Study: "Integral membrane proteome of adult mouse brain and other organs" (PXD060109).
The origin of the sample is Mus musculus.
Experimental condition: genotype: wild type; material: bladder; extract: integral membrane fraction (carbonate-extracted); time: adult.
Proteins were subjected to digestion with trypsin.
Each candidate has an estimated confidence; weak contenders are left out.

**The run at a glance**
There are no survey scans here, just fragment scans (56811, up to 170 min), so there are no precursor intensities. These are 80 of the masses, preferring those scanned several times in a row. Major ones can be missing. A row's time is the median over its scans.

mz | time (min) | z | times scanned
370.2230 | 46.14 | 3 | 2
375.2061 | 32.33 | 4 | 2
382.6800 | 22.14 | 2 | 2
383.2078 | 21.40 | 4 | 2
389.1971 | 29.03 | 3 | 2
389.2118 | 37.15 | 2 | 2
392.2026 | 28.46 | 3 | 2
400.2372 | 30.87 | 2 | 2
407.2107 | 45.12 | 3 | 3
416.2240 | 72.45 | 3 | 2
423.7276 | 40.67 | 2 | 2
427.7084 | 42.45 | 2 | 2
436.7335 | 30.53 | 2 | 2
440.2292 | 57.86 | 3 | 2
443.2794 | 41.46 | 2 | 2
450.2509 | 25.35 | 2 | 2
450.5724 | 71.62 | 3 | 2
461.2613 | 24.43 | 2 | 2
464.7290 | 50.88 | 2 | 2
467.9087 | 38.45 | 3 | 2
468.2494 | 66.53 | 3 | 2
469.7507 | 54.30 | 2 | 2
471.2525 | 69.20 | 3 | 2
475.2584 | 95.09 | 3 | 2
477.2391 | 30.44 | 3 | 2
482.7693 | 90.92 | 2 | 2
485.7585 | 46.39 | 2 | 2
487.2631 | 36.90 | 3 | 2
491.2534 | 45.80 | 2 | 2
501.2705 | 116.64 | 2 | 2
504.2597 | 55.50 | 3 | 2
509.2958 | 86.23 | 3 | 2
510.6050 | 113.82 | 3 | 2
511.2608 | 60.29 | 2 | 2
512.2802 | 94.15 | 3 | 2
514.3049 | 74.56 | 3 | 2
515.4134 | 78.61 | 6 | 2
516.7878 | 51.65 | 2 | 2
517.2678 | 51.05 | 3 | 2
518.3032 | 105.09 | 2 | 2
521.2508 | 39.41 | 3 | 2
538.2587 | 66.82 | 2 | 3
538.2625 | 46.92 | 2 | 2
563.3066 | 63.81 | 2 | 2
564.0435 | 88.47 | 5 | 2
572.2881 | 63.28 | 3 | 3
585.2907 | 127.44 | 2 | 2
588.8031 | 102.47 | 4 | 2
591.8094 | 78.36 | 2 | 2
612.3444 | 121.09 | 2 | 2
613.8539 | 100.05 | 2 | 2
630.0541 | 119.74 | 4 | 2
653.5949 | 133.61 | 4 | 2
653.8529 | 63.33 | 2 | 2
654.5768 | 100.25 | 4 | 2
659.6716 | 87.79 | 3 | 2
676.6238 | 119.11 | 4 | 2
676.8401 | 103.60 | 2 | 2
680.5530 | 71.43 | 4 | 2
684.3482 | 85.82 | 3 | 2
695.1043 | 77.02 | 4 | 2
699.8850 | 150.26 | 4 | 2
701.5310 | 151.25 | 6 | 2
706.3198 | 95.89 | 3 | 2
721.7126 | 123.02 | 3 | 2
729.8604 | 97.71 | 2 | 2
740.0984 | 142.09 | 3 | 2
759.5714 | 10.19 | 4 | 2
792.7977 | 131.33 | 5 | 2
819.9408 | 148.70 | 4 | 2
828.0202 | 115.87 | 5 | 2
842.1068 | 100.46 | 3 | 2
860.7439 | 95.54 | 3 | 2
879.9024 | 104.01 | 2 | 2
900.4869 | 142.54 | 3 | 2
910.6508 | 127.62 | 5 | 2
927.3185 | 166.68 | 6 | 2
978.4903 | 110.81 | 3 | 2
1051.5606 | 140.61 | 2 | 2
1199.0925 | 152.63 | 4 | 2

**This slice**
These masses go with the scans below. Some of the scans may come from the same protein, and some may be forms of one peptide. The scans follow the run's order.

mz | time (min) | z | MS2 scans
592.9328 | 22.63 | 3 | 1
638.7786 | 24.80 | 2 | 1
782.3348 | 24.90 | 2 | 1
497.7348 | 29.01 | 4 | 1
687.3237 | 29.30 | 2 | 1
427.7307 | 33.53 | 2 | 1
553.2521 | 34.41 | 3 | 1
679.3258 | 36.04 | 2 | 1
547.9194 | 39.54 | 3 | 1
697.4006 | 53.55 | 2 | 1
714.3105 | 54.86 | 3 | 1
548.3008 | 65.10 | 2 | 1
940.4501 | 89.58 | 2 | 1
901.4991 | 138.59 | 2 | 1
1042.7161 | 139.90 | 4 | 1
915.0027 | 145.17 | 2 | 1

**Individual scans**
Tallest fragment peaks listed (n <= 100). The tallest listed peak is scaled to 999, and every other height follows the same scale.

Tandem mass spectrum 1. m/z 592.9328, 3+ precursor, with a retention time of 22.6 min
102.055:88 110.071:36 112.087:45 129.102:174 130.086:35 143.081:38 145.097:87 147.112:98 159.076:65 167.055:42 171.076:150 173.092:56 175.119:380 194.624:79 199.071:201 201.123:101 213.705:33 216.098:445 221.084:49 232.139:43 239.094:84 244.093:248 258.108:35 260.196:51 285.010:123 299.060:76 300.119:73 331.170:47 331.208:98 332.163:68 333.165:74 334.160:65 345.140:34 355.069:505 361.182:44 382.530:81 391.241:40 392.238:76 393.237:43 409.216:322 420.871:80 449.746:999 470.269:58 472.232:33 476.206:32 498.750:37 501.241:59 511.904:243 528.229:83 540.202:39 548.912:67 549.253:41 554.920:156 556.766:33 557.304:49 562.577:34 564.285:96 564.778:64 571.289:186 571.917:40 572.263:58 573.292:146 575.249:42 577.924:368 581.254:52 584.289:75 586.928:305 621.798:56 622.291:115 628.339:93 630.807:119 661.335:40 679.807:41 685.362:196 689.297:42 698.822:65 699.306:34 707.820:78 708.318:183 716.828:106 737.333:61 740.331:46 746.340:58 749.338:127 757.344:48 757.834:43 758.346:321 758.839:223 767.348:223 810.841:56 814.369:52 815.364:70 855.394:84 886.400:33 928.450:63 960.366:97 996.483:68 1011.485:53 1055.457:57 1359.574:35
Best hit: [Carbamidomethyl]-GETGDDGRDGVGSEGRR (tentative, 60%); else GE[Carbamidomethyl]TGDDGRDGVGSEGRR (speculative, 15%)
From: Collagen alpha-3(VI) chain (Col6a3, E9PWQ3), if the peptide is right
Matched peaks (top candidate): 102.055 -> E immonium, 112.087 -> R-NH3 immonium, 175.119 -> y1, 194.624 -> y3++, 216.098 -> a2, 244.093 -> b2, 331.170 -> y6++, 345.140 -> b3, 409.216 -> y8++, 511.904 -> y15+++, 554.920 -> y16+++, 564.285 -> y11-H2O++, 564.778 -> y11-NH3++, 573.292 -> y11++, 586.928 -> parent-H2O+++, 621.798 -> y12-H2O++, 622.291 -> y12-NH3++, 630.807 -> y12++, 661.335 -> y6, 679.807 -> y13-NH3++, 707.820 -> y14-H2O++, 708.318 -> y14-NH3++, 716.828 -> y14++, 758.346 -> y15-H2O++, 758.839 -> y15-NH3++, 767.348 -> y15++, 960.366 -> b9

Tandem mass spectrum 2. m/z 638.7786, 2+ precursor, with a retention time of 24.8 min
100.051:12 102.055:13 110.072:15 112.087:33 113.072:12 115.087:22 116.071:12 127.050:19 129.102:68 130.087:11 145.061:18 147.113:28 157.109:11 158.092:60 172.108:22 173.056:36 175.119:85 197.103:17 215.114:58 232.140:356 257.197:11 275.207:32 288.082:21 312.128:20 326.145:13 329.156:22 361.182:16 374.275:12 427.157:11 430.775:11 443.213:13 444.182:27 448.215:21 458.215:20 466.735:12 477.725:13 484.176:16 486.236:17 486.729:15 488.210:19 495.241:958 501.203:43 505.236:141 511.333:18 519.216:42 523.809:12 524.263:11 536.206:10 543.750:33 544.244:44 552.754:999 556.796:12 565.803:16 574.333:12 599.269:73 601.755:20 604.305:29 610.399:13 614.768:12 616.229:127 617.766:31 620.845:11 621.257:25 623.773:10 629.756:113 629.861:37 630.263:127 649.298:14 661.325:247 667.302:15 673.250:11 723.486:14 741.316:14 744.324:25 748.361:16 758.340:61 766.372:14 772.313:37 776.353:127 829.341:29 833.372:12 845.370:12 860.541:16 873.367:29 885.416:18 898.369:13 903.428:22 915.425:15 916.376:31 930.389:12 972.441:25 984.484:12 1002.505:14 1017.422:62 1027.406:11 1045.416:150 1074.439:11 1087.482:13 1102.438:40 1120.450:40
Best hit: GDDGRDGVGSEGR (firm, 99%)
From: Collagen alpha-3(VI) chain (Col6a3, E9PWQ3)
Matched peaks: 102.055 -> E immonium, 112.087 -> R-NH3 immonium, 145.061 -> a2, 157.109 -> y1-H2O, 158.092 -> y1-NH3, 173.056 -> b2, 175.119 -> y1, 215.114 -> y2-NH3, 232.140 -> y2, 288.082 -> b3, 329.156 -> internal-DGR, 361.182 -> y3, 444.182 -> internal-DDGR, 448.215 -> y4, 458.215 -> y9-NH3++, 466.735 -> y9++, 484.176 -> b5-NH3, 486.236 -> y10-H2O++, 486.729 -> y10-NH3++, 488.210 -> y5-NH3, 495.241 -> y10++, 501.203 -> b5, 505.236 -> y5, 543.750 -> y11-H2O++, 544.244 -> y11-NH3++, 552.754 -> y11++, 601.755 -> y12-NH3++, 604.305 -> y6, 616.229 -> b6, 630.263 -> parent-NH3++, 661.325 -> y7, 673.250 -> b7, 758.340 -> y8-H2O, 776.353 -> y8, 829.341 -> b9, 898.369 -> b10-H2O, 915.425 -> y9-NH3, 916.376 -> b10, 972.441 -> y10-NH3, 1017.422 -> a11, 1027.406 -> b11-H2O, 1045.416 -> b11, 1074.439 -> a12, 1087.482 -> y11-NH3, 1102.438 -> b12

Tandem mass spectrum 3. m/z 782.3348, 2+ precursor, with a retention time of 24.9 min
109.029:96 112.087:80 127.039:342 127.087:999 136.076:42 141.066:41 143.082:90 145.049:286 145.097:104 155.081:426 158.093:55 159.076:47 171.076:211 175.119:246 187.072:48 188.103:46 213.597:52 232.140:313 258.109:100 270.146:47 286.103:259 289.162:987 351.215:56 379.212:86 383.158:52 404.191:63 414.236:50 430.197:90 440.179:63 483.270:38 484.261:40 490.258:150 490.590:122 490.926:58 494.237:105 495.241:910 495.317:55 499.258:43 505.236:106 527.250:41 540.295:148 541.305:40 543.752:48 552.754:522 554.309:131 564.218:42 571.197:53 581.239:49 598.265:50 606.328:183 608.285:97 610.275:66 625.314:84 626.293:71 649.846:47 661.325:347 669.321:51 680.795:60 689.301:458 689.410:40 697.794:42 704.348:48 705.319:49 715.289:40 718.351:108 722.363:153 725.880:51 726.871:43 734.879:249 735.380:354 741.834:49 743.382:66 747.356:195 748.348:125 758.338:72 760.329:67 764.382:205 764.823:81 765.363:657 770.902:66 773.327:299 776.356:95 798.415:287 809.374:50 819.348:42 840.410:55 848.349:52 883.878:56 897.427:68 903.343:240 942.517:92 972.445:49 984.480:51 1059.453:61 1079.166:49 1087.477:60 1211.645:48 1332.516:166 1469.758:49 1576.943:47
Compared with scan 2, this peptide measures about 287.11 Da heavier. Recurring here: scan 2's y1, y2, y5, y7, y8, y10++ and y11++. Moved by the same mass: that scan's b6 to 903.343 (b9 here), b11 to 1332.516 (b14 here).
Best hit: GETGDDGRDGVGSEGR (firm, 99%)
From: Collagen alpha-3(VI) chain (Col6a3, E9PWQ3)
Matched peaks: 112.087 -> R-NH3 immonium, 158.093 -> y1-NH3, 159.076 -> a2, 175.119 -> y1, 187.072 -> b2, 232.140 -> y2, 495.241 -> y10++, 505.236 -> y5, 543.752 -> y11-H2O++, 552.754 -> y11++, 610.275 -> y12++, 661.325 -> y7, 680.795 -> y14-NH3++, 689.301 -> y14++, 758.338 -> y8-H2O, 773.327 -> parent-H2O++, 776.356 -> y8, 903.343 -> b9, 972.445 -> y10-NH3, 1087.477 -> y11-NH3, 1332.516 -> b14

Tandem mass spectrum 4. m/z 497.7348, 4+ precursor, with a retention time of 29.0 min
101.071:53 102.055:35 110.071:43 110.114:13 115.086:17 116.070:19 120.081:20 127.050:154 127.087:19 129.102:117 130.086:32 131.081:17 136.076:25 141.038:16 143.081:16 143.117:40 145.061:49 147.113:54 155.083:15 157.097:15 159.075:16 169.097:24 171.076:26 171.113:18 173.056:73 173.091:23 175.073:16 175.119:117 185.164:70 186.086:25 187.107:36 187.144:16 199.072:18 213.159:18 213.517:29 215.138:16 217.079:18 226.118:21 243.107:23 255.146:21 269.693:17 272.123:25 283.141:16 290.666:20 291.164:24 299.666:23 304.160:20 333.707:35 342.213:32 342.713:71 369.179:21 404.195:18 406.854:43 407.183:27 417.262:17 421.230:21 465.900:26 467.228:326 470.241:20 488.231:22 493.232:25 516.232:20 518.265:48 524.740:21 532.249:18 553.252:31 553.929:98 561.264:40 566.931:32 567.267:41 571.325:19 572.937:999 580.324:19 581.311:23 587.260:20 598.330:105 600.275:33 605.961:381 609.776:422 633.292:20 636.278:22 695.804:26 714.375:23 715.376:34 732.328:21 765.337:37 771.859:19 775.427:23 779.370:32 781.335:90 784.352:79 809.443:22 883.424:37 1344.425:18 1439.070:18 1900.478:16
Best hit: GDVGIRGDP[Oxidation]GDSGRDSQQR (good, 90%)
From: Collagen alpha-3(VI) chain (Col6a3, E9PWQ3)
Matched peaks: 101.071 -> Q immonium, 129.102 -> internal-VG-CO, 143.081 -> internal-P[Oxidation]G-CO, 143.117 -> internal-GI-CO, 145.061 -> a2, 157.097 -> internal-VG, 171.076 -> internal-P[Oxidation]G, 171.113 -> internal-GI, 173.056 -> b2, 175.119 -> y1, 272.123 -> b3, 290.666 -> b6-H2O++, 299.666 -> b6++, 406.854 -> y11+++, 467.228 -> y8++, 493.232 -> parent-H2O++++, 516.232 -> y14+++, 518.265 -> y4, 524.740 -> y9++, 553.252 -> y10++, 553.929 -> y15+++, 572.937 -> y16+++, 580.324 -> b6-H2O, 598.330 -> b6, 605.961 -> y17+++, 609.776 -> y11++, 633.292 -> y5, 695.804 -> y13++, 765.337 -> y14-NH3++, 883.424 -> b9

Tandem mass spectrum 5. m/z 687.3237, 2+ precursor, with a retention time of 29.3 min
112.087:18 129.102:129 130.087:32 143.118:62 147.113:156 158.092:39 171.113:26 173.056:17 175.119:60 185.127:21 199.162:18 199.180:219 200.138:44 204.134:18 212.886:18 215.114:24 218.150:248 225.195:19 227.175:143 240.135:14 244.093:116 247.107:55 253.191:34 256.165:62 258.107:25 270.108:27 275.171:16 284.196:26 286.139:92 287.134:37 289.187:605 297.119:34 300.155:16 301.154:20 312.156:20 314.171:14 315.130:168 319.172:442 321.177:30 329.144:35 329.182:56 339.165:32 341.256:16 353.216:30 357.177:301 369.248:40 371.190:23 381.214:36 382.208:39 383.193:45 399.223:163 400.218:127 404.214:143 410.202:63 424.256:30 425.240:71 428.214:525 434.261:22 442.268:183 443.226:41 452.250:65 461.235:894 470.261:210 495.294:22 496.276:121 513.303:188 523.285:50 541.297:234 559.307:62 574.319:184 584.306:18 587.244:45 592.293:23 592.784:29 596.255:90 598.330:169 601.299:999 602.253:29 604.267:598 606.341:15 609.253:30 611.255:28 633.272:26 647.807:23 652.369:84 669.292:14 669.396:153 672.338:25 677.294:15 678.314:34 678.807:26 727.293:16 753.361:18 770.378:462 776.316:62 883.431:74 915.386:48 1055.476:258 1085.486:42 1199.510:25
Against scan 4, this peptide measures about 614.28 Da lighter. Recurring here: scan 4's b2, b6, b9 and y1.
Best hit: GDVGIRGDP[Oxidation]GDSGR (good, 90%)
From: Collagen alpha-3(VI) chain (Col6a3, E9PWQ3)
Matched peaks: 112.087 -> R-NH3 immonium, 158.092 -> y1-NH3, 173.056 -> b2, 175.119 -> y1, 215.114 -> y2-NH3, 319.172 -> y3, 329.144 -> b4, 587.244 -> y6-NH3, 592.293 -> y12-H2O++, 592.784 -> y12-NH3++, 598.330 -> b6, 601.299 -> y12++, 604.267 -> y6, 678.314 -> parent-H2O++, 678.807 -> parent-NH3++, 770.378 -> b8, 776.316 -> y8, 883.431 -> b9, 915.386 -> y9-NH3, 1055.476 -> b11, 1085.486 -> y11-NH3

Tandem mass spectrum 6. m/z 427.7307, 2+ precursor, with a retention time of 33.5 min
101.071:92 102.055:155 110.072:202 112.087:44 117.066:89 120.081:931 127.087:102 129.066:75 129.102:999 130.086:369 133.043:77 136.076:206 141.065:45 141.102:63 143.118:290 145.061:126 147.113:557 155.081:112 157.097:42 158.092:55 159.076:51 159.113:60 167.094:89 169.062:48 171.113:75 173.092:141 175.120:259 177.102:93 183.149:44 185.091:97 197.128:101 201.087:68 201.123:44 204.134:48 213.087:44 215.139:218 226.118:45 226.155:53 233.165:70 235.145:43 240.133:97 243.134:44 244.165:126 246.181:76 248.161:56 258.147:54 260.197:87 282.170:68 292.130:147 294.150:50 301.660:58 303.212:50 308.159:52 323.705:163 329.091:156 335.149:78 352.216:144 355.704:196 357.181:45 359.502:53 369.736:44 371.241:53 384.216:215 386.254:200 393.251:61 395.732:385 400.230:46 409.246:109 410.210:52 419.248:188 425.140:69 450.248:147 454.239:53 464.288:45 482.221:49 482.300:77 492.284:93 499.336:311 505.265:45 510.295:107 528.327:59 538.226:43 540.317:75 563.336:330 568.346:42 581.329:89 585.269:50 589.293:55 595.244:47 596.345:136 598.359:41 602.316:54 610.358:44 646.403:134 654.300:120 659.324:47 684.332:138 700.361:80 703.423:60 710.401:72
Best hit: SGFLM[Oxidation]RK (firm, 99%)
From: Collagen alpha-3(VI) chain (Col6a3, E9PWQ3)
Matched peaks: 112.087 -> R-NH3 immonium, 117.066 -> a2, 120.081 -> F immonium, 129.102 -> y1-H2O, 130.086 -> y1-NH3, 145.061 -> b2, 147.113 -> y1, 282.170 -> y4++, 292.130 -> b3, 303.212 -> y2, 323.705 -> y5-CH4SO++, 352.216 -> y6-CH4SO++, 355.704 -> y5++, 384.216 -> y6++, 386.254 -> y3-CH4SO, 395.732 -> parent-CH4SO++, 450.248 -> y3, 499.336 -> y4-CH4SO, 563.336 -> y4, 646.403 -> y5-CH4SO, 703.423 -> y6-CH4SO, 710.401 -> y5

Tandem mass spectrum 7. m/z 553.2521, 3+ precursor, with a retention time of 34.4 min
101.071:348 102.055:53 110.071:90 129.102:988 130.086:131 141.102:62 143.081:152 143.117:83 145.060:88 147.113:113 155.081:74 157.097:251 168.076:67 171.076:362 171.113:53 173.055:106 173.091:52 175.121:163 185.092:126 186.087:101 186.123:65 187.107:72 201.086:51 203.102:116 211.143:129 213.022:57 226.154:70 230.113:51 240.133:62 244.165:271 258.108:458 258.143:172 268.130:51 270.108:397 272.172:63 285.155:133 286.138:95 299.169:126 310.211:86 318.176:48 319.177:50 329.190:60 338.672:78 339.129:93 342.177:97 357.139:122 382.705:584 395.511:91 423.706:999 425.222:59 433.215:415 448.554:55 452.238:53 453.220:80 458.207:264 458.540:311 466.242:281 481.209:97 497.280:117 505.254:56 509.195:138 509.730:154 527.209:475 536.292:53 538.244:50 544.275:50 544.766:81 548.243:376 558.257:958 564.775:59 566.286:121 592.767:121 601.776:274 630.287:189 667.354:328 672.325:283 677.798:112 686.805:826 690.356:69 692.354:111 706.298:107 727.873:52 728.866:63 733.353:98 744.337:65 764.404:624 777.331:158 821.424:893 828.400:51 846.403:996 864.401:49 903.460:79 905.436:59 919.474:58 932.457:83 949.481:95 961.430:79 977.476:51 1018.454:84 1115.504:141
Best hit: DGIP[Oxidation]GSPGDP[Oxidation]GKDGGSGR (good, 90%)
From: Collagen alpha-3(VI) chain (Col6a3, E9PWQ3)
Matched peaks: 145.060 -> a2, 173.055 -> b2, 175.121 -> y1, 258.108 -> internal-P[Oxidation]GS, 258.143 -> a3, 268.130 -> b3-H2O, 270.108 -> internal-PGD, 286.138 -> b3, 299.169 -> internal-P[Oxidation]GK, 319.177 -> y3, 338.672 -> y7++, 357.139 -> internal-SPGD, 423.706 -> y9++, 433.215 -> y5, 458.207 -> y15+++, 458.540 -> y15+++ 13C, 509.730 -> y11++, 527.209 -> internal-P[Oxidation]GSPGD, 548.243 -> y6, 558.257 -> y12++, 592.767 -> y13-H2O++, 601.776 -> y13++, 630.287 -> y14++, 677.798 -> y15-H2O++, 686.805 -> y15++, 733.353 -> y8, 828.400 -> y9-H2O, 846.403 -> y9, 961.430 -> y10, 1018.454 -> y11, 1115.504 -> y12

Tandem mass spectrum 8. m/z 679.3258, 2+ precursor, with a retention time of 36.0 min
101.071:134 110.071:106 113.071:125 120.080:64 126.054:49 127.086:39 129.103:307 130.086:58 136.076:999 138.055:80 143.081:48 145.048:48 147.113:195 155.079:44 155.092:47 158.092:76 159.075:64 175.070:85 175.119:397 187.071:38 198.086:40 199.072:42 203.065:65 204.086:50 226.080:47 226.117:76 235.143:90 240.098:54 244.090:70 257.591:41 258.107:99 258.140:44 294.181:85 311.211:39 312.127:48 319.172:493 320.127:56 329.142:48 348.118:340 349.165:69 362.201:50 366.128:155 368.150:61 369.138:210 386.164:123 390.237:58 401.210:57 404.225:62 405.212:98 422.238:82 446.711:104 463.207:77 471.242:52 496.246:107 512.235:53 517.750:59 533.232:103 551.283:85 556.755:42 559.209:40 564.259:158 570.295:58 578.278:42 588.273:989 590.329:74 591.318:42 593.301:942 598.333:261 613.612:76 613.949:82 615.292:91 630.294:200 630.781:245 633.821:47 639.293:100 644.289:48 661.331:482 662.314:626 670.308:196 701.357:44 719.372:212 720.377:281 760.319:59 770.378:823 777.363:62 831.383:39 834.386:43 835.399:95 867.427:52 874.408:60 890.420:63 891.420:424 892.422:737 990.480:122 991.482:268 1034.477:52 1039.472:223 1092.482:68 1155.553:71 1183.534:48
Relative to scan 5, the neutral mass is about 16.00 Da lighter. Recurring here: that scan's b4, b6, b8, y1 and y3. Moved by the same mass, divided by the ion's charge: that scan's b9 to 867.427, b11 to 1039.472, y6 to 588.273, y8 to 760.319, y12++ to 593.301.
Best hit: GDVGIRGDPGDSGR (firm, 99%)
From: Collagen alpha-3(VI) chain (Col6a3, E9PWQ3)
Matched peaks: 158.092 -> y1-NH3, 175.119 -> y1, 319.172 -> y3, 329.142 -> b4, 588.273 -> y6, 593.301 -> y12++, 598.333 -> b6, 670.308 -> parent-H2O++, 760.319 -> y8, 770.378 -> b8, 867.427 -> b9, 1039.472 -> b11, 1183.534 -> b13

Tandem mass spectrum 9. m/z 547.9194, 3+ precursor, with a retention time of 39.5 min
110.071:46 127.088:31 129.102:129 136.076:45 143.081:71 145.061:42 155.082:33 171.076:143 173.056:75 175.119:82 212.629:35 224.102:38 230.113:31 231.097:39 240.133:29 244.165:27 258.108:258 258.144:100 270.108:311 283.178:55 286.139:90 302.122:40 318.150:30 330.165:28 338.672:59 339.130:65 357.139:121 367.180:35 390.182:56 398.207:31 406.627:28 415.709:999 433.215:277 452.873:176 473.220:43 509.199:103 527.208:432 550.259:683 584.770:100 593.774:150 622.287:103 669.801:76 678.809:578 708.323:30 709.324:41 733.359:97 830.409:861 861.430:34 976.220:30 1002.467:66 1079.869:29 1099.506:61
Compared with scan 7, the neutral mass is about 16.00 Da lighter. Shared peaks include that scan's b2, b3, y1, y5, y7++ and y8. Shifted by that mass, divided by the ion's charge: scan 7's y9 to 830.409, y9++ to 415.709, y11 to 1002.467, y12 to 1099.506, y12++ to 550.259.
Best hit: DGIP[Oxidation]GSPGDPGKDGGSGR (fair, 75%)
From: Collagen alpha-3(VI) chain (Col6a3, E9PWQ3), if the peptide is right
Matched peaks: 127.088 -> internal-PG-CO, 143.081 -> internal-P[Oxidation]G-CO, 145.061 -> a2, 155.082 -> internal-PG, 171.076 -> internal-P[Oxidation]G, 173.056 -> b2, 175.119 -> y1, 258.108 -> internal-P[Oxidation]GS, 258.144 -> a3, 270.108 -> internal-PGD, 283.178 -> internal-PGK, 286.139 -> b3, 338.672 -> y7++, 357.139 -> internal-SPGD, 367.180 -> y8++, 415.709 -> y9++, 433.215 -> y5, 452.873 -> y15+++, 473.220 -> y10++, 527.208 -> internal-P[Oxidation]GSPGD, 550.259 -> y12++, 584.770 -> y13-H2O++, 593.774 -> y13++, 622.287 -> y14++, 669.801 -> y15-H2O++, 678.809 -> y15++, 733.359 -> y8, 830.409 -> y9, 1002.467 -> y11, 1099.506 -> y12

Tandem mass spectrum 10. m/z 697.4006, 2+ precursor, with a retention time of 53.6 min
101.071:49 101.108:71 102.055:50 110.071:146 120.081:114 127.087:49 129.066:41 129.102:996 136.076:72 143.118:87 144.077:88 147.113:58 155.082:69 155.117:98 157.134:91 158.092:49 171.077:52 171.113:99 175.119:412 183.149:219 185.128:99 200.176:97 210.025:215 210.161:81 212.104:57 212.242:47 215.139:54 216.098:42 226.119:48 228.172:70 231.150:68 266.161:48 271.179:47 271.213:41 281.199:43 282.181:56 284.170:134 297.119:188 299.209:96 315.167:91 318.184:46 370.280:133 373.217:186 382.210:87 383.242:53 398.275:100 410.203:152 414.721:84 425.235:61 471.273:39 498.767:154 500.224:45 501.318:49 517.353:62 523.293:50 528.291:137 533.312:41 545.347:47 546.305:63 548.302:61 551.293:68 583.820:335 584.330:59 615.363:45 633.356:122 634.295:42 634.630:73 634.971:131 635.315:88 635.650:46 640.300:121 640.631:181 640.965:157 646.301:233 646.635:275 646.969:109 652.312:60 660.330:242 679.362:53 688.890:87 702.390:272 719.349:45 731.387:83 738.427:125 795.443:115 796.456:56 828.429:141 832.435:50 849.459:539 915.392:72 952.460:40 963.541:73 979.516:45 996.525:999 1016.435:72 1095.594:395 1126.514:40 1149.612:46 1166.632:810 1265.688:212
Best hit: KVAVFFSNKPTR (firm, 99%)
From: Collagen alpha-3(VI) chain (Col6a3, E9PWQ3)
Matched peaks: 101.108 -> a1, 120.081 -> F immonium, 143.118 -> internal-VA-CO, 158.092 -> y1-NH3, 171.113 -> internal-VA, 175.119 -> y1, 200.176 -> a2, 210.161 -> b2-H2O, 228.172 -> b2, 271.213 -> a3, 281.199 -> b3-H2O, 282.181 -> b3-NH3, 299.209 -> b3, 318.184 -> internal-AVF, 370.280 -> a4, 373.217 -> y3, 398.275 -> b4, 425.235 -> y7++, 498.767 -> y8++, 501.318 -> y4, 517.353 -> a5, 545.347 -> b5, 548.302 -> y9++, 583.820 -> y10++, 615.363 -> y5, 633.356 -> y11++, 688.890 -> parent-NH3++, 702.390 -> y6, 832.435 -> y7-NH3, 849.459 -> y7, 979.516 -> y8-NH3, 996.525 -> y8, 1095.594 -> y9, 1149.612 -> y10-NH3, 1166.632 -> y10, 1265.688 -> y11

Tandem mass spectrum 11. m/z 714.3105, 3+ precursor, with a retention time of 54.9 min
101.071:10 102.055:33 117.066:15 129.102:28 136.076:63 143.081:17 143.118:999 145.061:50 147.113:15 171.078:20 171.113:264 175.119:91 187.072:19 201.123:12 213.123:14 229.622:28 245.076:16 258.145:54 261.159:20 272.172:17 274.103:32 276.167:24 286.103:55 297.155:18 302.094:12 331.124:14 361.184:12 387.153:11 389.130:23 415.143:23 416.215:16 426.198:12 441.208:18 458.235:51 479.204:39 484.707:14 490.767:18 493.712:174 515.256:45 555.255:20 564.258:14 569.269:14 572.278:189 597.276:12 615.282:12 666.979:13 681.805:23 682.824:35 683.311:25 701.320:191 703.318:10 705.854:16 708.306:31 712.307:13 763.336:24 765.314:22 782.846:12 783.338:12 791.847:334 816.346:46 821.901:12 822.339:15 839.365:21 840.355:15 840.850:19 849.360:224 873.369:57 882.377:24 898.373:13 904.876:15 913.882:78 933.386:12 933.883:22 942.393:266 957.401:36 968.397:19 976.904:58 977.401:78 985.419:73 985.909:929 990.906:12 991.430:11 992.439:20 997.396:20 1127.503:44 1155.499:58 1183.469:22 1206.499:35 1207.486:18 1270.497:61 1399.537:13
Best hit: GISGEDGYRGYP[Oxidation]GDEGGPGER (good, 90%)
From: Collagen alpha-3(VI) chain (Col6a3, E9PWQ3)
Matched peaks: 102.055 -> E immonium, 117.066 -> internal-SG-CO, 136.076 -> Y immonium, 143.081 -> internal-P[Oxidation]G-CO, 143.118 -> a2, 145.061 -> internal-SG, 171.078 -> internal-P[Oxidation]G, 171.113 -> b2, 175.119 -> y1, 187.072 -> internal-GE, 201.123 -> internal-IS, 229.622 -> y4++, 245.076 -> internal-ED, 258.145 -> b3, 274.103 -> internal-SGE, 286.103 -> internal-P[Oxidation]GD, 297.155 -> b4-H2O, 361.184 -> y3, 389.130 -> internal-SGED, 415.143 -> internal-P[Oxidation]GDE, 426.198 -> b5-H2O, 441.208 -> y4-NH3, 458.235 -> y4, 484.707 -> y10-H2O++, 493.712 -> y10++, 515.256 -> y5, 555.255 -> y6-NH3, 572.278 -> y6, 681.805 -> y13++, 683.311 -> y7-H2O, 701.320 -> y7, 708.306 -> parent-H2O+++, 763.336 -> y14++, 782.846 -> y15-H2O++, 783.338 -> y15-NH3++, 791.847 -> y15++, 816.346 -> y8, 840.355 -> y16-H2O++, 840.850 -> y16-NH3++, 849.360 -> y16++, 873.369 -> y9, 904.876 -> y17-H2O++, 913.882 -> y17++, 933.386 -> y18-H2O++, 933.883 -> y18-NH3++, 942.393 -> y18++, 968.397 -> y10-H2O, 976.904 -> y19-H2O++, 977.401 -> y19-NH3++, 985.909 -> y19++, 992.439 -> b10, 1127.503 -> a11, 1155.499 -> b11, 1206.499 -> y12

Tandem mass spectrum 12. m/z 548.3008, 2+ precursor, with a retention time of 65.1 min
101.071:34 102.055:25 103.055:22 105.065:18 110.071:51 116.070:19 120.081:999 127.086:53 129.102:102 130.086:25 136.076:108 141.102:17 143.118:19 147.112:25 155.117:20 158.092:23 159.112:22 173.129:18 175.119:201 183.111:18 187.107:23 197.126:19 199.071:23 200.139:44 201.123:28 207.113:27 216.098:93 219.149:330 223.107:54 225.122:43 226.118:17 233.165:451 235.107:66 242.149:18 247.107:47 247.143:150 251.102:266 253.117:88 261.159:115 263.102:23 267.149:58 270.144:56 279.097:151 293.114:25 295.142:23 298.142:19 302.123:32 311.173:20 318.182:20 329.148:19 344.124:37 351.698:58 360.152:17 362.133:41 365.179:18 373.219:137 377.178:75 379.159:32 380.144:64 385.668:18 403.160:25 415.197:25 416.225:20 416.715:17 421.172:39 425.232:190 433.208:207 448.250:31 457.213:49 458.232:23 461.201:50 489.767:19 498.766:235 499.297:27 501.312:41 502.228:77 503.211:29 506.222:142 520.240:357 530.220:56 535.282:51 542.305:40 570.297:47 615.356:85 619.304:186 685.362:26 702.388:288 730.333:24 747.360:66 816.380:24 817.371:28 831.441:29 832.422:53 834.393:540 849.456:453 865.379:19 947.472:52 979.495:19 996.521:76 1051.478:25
Against scan 10, this peptide measures about 298.20 Da lighter. The peaks in common include scan 10's y3, y4, y5, y6, y7, y7++, y8 and y8++. Moved by the same mass: scan 10's b5 to 247.143 (b2 here).
Best hit: VFFSNKPTR (firm, 99%)
From: Collagen alpha-3(VI) chain (Col6a3, E9PWQ3)
Matched peaks: 120.081 -> F immonium, 158.092 -> y1-NH3, 175.119 -> y1, 207.113 -> internal-FS-CO, 219.149 -> a2, 235.107 -> internal-FS, 247.143 -> b2, 267.149 -> internal-FF-CO, 295.142 -> internal-FF, 351.698 -> y6++, 373.219 -> y3, 416.225 -> y7-H2O++, 416.715 -> y7-NH3++, 425.232 -> y7++, 498.766 -> y8++, 501.312 -> y4, 615.356 -> y5, 685.362 -> y6-NH3, 702.388 -> y6, 831.441 -> y7-H2O, 849.456 -> y7, 979.495 -> y8-NH3, 996.521 -> y8

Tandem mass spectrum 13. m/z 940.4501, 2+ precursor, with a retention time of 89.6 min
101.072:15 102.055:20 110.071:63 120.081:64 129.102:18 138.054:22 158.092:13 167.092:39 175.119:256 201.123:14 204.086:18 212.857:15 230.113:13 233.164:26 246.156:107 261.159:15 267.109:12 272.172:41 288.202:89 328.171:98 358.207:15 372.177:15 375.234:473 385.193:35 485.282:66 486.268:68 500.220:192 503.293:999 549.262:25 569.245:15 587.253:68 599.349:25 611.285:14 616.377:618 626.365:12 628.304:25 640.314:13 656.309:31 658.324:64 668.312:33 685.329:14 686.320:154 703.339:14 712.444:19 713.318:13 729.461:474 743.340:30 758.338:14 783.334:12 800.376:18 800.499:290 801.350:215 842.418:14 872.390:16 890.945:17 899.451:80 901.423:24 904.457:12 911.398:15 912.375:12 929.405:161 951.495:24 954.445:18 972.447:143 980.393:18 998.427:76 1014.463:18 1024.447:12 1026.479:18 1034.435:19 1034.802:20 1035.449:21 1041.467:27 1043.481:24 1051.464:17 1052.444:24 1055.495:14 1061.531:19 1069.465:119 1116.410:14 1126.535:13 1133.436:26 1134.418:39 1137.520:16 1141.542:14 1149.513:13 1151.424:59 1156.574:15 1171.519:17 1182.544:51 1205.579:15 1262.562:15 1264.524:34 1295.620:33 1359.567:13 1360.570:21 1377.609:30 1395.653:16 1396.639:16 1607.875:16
Best hit: GNRGDSVDQC[Trioxidation]ALIQSIR (good, 90%)
From: Collagen alpha-3(VI) chain (Col6a3, E9PWQ3)
Matched peaks: 101.072 -> Q immonium, 158.092 -> y1-NH3, 175.119 -> y1, 201.123 -> internal-SI, 288.202 -> y2, 328.171 -> b3, 358.207 -> y3-NH3, 375.234 -> y3, 385.193 -> b4, 485.282 -> y4-H2O, 486.268 -> y4-NH3, 500.220 -> b5, 503.293 -> y4, 569.245 -> b6-H2O, 587.253 -> b6, 599.349 -> y5-NH3, 616.377 -> y5, 658.324 -> a7, 668.312 -> b7-H2O, 686.320 -> b7, 729.461 -> y6, 783.334 -> b8-H2O, 800.499 -> y7, 801.350 -> b8, 911.398 -> b9-H2O, 912.375 -> b9-NH3, 929.405 -> b9, 951.495 -> y8, 1061.531 -> y9-H2O, 1133.436 -> b11-H2O, 1134.418 -> b11-NH3, 1264.524 -> b12, 1360.570 -> b13-NH3, 1377.609 -> b13

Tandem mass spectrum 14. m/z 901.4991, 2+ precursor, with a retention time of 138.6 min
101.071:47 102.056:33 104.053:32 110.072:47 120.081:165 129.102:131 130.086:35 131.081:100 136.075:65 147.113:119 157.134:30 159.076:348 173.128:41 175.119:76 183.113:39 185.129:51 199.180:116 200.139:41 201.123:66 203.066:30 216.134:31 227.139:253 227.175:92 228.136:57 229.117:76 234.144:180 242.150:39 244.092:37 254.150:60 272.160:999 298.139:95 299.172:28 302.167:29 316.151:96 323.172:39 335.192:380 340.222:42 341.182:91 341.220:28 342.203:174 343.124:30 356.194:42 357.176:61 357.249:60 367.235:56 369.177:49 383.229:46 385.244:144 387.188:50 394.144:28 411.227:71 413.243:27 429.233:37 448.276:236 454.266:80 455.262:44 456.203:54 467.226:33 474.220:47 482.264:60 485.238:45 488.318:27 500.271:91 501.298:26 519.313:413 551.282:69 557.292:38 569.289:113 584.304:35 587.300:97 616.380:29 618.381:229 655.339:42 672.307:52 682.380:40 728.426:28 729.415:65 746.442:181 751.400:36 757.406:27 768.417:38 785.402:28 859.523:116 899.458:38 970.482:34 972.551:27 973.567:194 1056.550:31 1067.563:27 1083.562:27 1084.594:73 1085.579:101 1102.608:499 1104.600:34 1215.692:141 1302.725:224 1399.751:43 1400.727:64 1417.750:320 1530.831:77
Best hit: SALLDSIQ[Deamidated]NLQVALTSK (firm, 98%)
From: Collagen alpha-3(VI) chain (Col6a3, E9PWQ3)
Matched peaks: 101.071 -> Q immonium, 129.102 -> y1-H2O, 130.086 -> y1-NH3, 131.081 -> a2, 147.113 -> y1, 157.134 -> internal-AL-CO, 159.076 -> b2, 173.128 -> internal-SI-CO, 183.113 -> internal-SI-H2O, 185.129 -> internal-AL, 199.180 -> internal-LL-CO, 200.139 -> internal-NL-CO, 201.123 -> internal-SI, 203.066 -> internal-DS, 216.134 -> y2-H2O, 227.175 -> internal-LL, 228.136 -> internal-NL, 229.117 -> internal-LD, 234.144 -> y2, 242.150 -> internal-LQ, 244.092 -> internal-Q[Deamidated]N, 254.150 -> b3-H2O, 272.160 -> b3, 298.139 -> internal-LDS-H2O, 299.172 -> internal-QVA, 316.151 -> internal-LDS, 335.192 -> y3, 341.220 -> internal-LQV, 342.203 -> internal-LLD, 356.194 -> internal-NLQ, 357.176 -> internal-IQ[Deamidated]N, 357.249 -> a4, 367.235 -> b4-H2O, 385.244 -> b4, 429.233 -> internal-LLDS, 448.276 -> y4, 455.262 -> internal-NLQV, 482.264 -> b5-H2O, 485.238 -> internal-Q[Deamidated]NLQ, 500.271 -> b5, 501.298 -> y5-H2O, 519.313 -> y5, 569.289 -> b6-H2O, 587.300 -> b6, 618.381 -> y6, 682.380 -> b7-H2O, 728.426 -> y7-H2O, 729.415 -> y7-NH3, 746.442 -> y7, 757.406 -> y14-NH3++, 859.523 -> y8, 973.567 -> y9, 1056.550 -> b10, 1084.594 -> y10-H2O, 1085.579 -> y10-NH3, 1102.608 -> y10, 1215.692 -> y11, 1302.725 -> y12, 1399.751 -> y13-H2O, 1400.727 -> y13-NH3, 1417.750 -> y13, 1530.831 -> y14

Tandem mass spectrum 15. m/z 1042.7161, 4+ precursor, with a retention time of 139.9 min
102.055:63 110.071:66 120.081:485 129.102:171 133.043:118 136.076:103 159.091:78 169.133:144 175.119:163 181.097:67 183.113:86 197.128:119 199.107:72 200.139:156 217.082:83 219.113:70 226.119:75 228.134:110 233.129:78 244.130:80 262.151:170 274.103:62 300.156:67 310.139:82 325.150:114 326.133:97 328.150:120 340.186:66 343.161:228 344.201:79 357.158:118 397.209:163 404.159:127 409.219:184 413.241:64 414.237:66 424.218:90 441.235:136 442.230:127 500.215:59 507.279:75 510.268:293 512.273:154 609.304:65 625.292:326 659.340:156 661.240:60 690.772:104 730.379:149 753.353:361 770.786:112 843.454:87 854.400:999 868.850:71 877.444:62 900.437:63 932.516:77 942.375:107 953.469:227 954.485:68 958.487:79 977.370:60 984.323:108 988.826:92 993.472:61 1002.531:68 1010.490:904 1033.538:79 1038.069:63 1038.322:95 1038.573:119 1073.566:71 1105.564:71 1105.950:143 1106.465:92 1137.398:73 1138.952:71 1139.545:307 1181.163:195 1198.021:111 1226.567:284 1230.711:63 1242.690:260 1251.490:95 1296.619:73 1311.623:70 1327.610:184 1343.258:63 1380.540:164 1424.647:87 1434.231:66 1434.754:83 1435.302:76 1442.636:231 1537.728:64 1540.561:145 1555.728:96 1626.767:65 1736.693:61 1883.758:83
Best hit: DKC[Carbamidomethyl]PC[Carbamidomethyl]C[Carbamidomethyl]YGPLEC[Carbamidomethyl]PVFPTELAFALDTSEGVTQDTFSR (good, 95%)
From: Collagen alpha-3(VI) chain (Col6a3, E9PWQ3)
Matched peaks: 102.055 -> E immonium, 120.081 -> F immonium, 133.043 -> C(cam) immonium, 136.076 -> Y immonium, 169.133 -> internal-PV-CO, 175.119 -> y1, 181.097 -> internal-PT-H2O, 197.128 -> internal-PV, 199.107 -> internal-PT, 217.082 -> internal-DT, 219.113 -> internal-AF, 226.119 -> b2-H2O, 244.130 -> b2, 262.151 -> y2, 274.103 -> internal-SEG, 300.156 -> internal-ALD, 310.139 -> internal-PTE-H2O, 328.150 -> internal-PTE, 340.186 -> internal-PLE, 357.158 -> internal-C[Carbamidomethyl]PV, 397.209 -> internal-GPLE, 404.159 -> b3, 409.219 -> y3, 441.235 -> internal-PTEL, 500.215 -> internal-PLEC[Carbamidomethyl], 510.268 -> y4, 512.273 -> internal-PTELA, 625.292 -> y5, 659.340 -> internal-PTELAF, 661.240 -> b5, 690.772 -> b11++, 753.353 -> y6, 770.786 -> b12++, 854.400 -> y7, 868.850 -> b14++, 942.375 -> b15++, 953.469 -> y8, 993.472 -> y9-NH3, 1010.490 -> y9, 1105.950 -> b18++, 1139.545 -> y10, 1198.021 -> b20++, 1226.567 -> y11, 1251.490 -> b10, 1327.610 -> y12, 1380.540 -> b11, 1424.647 -> y13-H2O, 1442.636 -> y13, 1537.728 -> y14-H2O, 1540.561 -> b12, 1555.728 -> y14, 1626.767 -> y15, 1736.693 -> b14, 1883.758 -> b15

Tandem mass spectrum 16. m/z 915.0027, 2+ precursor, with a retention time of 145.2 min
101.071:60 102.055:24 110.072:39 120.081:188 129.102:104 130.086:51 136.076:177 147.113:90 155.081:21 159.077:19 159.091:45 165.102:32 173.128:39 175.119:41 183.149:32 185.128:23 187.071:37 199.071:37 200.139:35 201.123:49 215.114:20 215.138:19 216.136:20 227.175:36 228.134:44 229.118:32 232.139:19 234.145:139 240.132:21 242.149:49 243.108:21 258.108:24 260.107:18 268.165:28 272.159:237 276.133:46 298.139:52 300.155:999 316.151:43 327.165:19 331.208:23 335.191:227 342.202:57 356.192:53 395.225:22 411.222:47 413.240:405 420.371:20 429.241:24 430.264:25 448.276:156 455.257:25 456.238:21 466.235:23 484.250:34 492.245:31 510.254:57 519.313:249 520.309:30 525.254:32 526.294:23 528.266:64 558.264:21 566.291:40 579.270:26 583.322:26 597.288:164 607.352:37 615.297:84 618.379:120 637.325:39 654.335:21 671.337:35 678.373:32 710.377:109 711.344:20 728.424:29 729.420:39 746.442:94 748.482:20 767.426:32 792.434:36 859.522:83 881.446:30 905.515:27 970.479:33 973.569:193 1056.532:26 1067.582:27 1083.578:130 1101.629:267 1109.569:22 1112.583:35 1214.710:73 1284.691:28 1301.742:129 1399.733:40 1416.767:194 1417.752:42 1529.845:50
Against scan 14, this peptide measures about 27.01 Da heavier. The peaks in common include scan 14's y2, y3, y4, y5, y6, y7, y8 and y9. Moved by the same mass: that scan's b10 to 1083.578.
Best hit: [Formyl]-SALLDSIQNLQVALTSK (fair, 70%); else S[Formyl]ALLDSIQNLQVALTSK (speculative, 15%)
From: Collagen alpha-3(VI) chain (Col6a3, E9PWQ3)
Matched peaks (top candidate): 101.071 -> Q immonium, 129.102 -> y1-H2O, 130.086 -> y1-NH3, 147.113 -> y1, 159.077 -> a2, 173.128 -> internal-SI-CO, 185.128 -> internal-AL, 187.071 -> b2, 200.139 -> internal-NL-CO, 201.123 -> internal-SI, 215.114 -> internal-QN-CO, 215.138 -> internal-LT, 216.136 -> y2-H2O, 227.175 -> internal-LL, 228.134 -> internal-NL, 229.118 -> internal-LD, 234.145 -> y2, 242.149 -> internal-IQ, 243.108 -> internal-QN, 272.159 -> a3, 298.139 -> internal-LDS-H2O, 300.155 -> b3, 316.151 -> internal-LDS, 335.191 -> y3, 342.202 -> internal-LLD, 356.192 -> internal-IQN, 395.225 -> b4-H2O, 413.240 -> b4, 430.264 -> y8++, 448.276 -> y4, 484.250 -> internal-QNLQ, 510.254 -> b5-H2O, 519.313 -> y5, 528.266 -> b5, 597.288 -> b6-H2O, 615.297 -> b6, 618.379 -> y6, 710.377 -> b7-H2O, 728.424 -> y7-H2O, 729.420 -> y7-NH3, 746.442 -> y7, 859.522 -> y8, 970.479 -> b9, 973.569 -> y9, 1083.578 -> b10, 1101.629 -> y10, 1214.710 -> y11, 1301.742 -> y12, 1399.733 -> y13-NH3, 1416.767 -> y13, 1529.845 -> y14

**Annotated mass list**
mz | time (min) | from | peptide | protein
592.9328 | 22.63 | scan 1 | [Carbamidomethyl]-GETGDDGRDGVGSEGRR (uncertain) | Col6a3, if the peptide is right
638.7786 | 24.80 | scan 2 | GDDGRDGVGSEGR | Col6a3
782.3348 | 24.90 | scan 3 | GETGDDGRDGVGSEGR | Col6a3
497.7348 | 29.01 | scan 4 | GDVGIRGDP[Oxidation]GDSGRDSQQR | Col6a3
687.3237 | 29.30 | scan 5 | GDVGIRGDP[Oxidation]GDSGR | Col6a3
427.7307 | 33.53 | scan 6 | SGFLM[Oxidation]RK | Col6a3
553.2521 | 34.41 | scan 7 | DGIP[Oxidation]GSPGDP[Oxidation]GKDGGSGR | Col6a3
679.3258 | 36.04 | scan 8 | GDVGIRGDPGDSGR | Col6a3
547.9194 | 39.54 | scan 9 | DGIP[Oxidation]GSPGDPGKDGGSGR (uncertain) | Col6a3, if the peptide is right
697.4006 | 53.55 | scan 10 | KVAVFFSNKPTR | Col6a3
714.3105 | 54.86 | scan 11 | GISGEDGYRGYP[Oxidation]GDEGGPGER | Col6a3
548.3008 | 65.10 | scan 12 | VFFSNKPTR | Col6a3
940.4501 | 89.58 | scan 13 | GNRGDSVDQC[Trioxidation]ALIQSIR | Col6a3
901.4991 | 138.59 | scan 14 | SALLDSIQ[Deamidated]NLQVALTSK | Col6a3
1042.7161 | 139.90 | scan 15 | DKC[Carbamidomethyl]PC[Carbamidomethyl]C[Carbamidomethyl]YGPLEC[Carbamidomethyl]PVFPTELAFALDTSEGVTQDTFSR | Col6a3
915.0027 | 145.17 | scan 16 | [Formyl]-SALLDSIQNLQVALTSK (site uncertain) | Col6a3

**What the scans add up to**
- Scans 2, 3, 4, 5, 6, 7, 8, 10, 11, 12, 13, 14, 15 and 16: 12 peptides of Collagen alpha-3(VI) chain (Col6a3, E9PWQ3). These scans cover residues 2050-2070, 2146-2164, 2182-2199, 2288-2303, 2365-2417, 2464-2480 and 2501-2518 of its 3284 residues. Scans 1 and 9 may belong here too.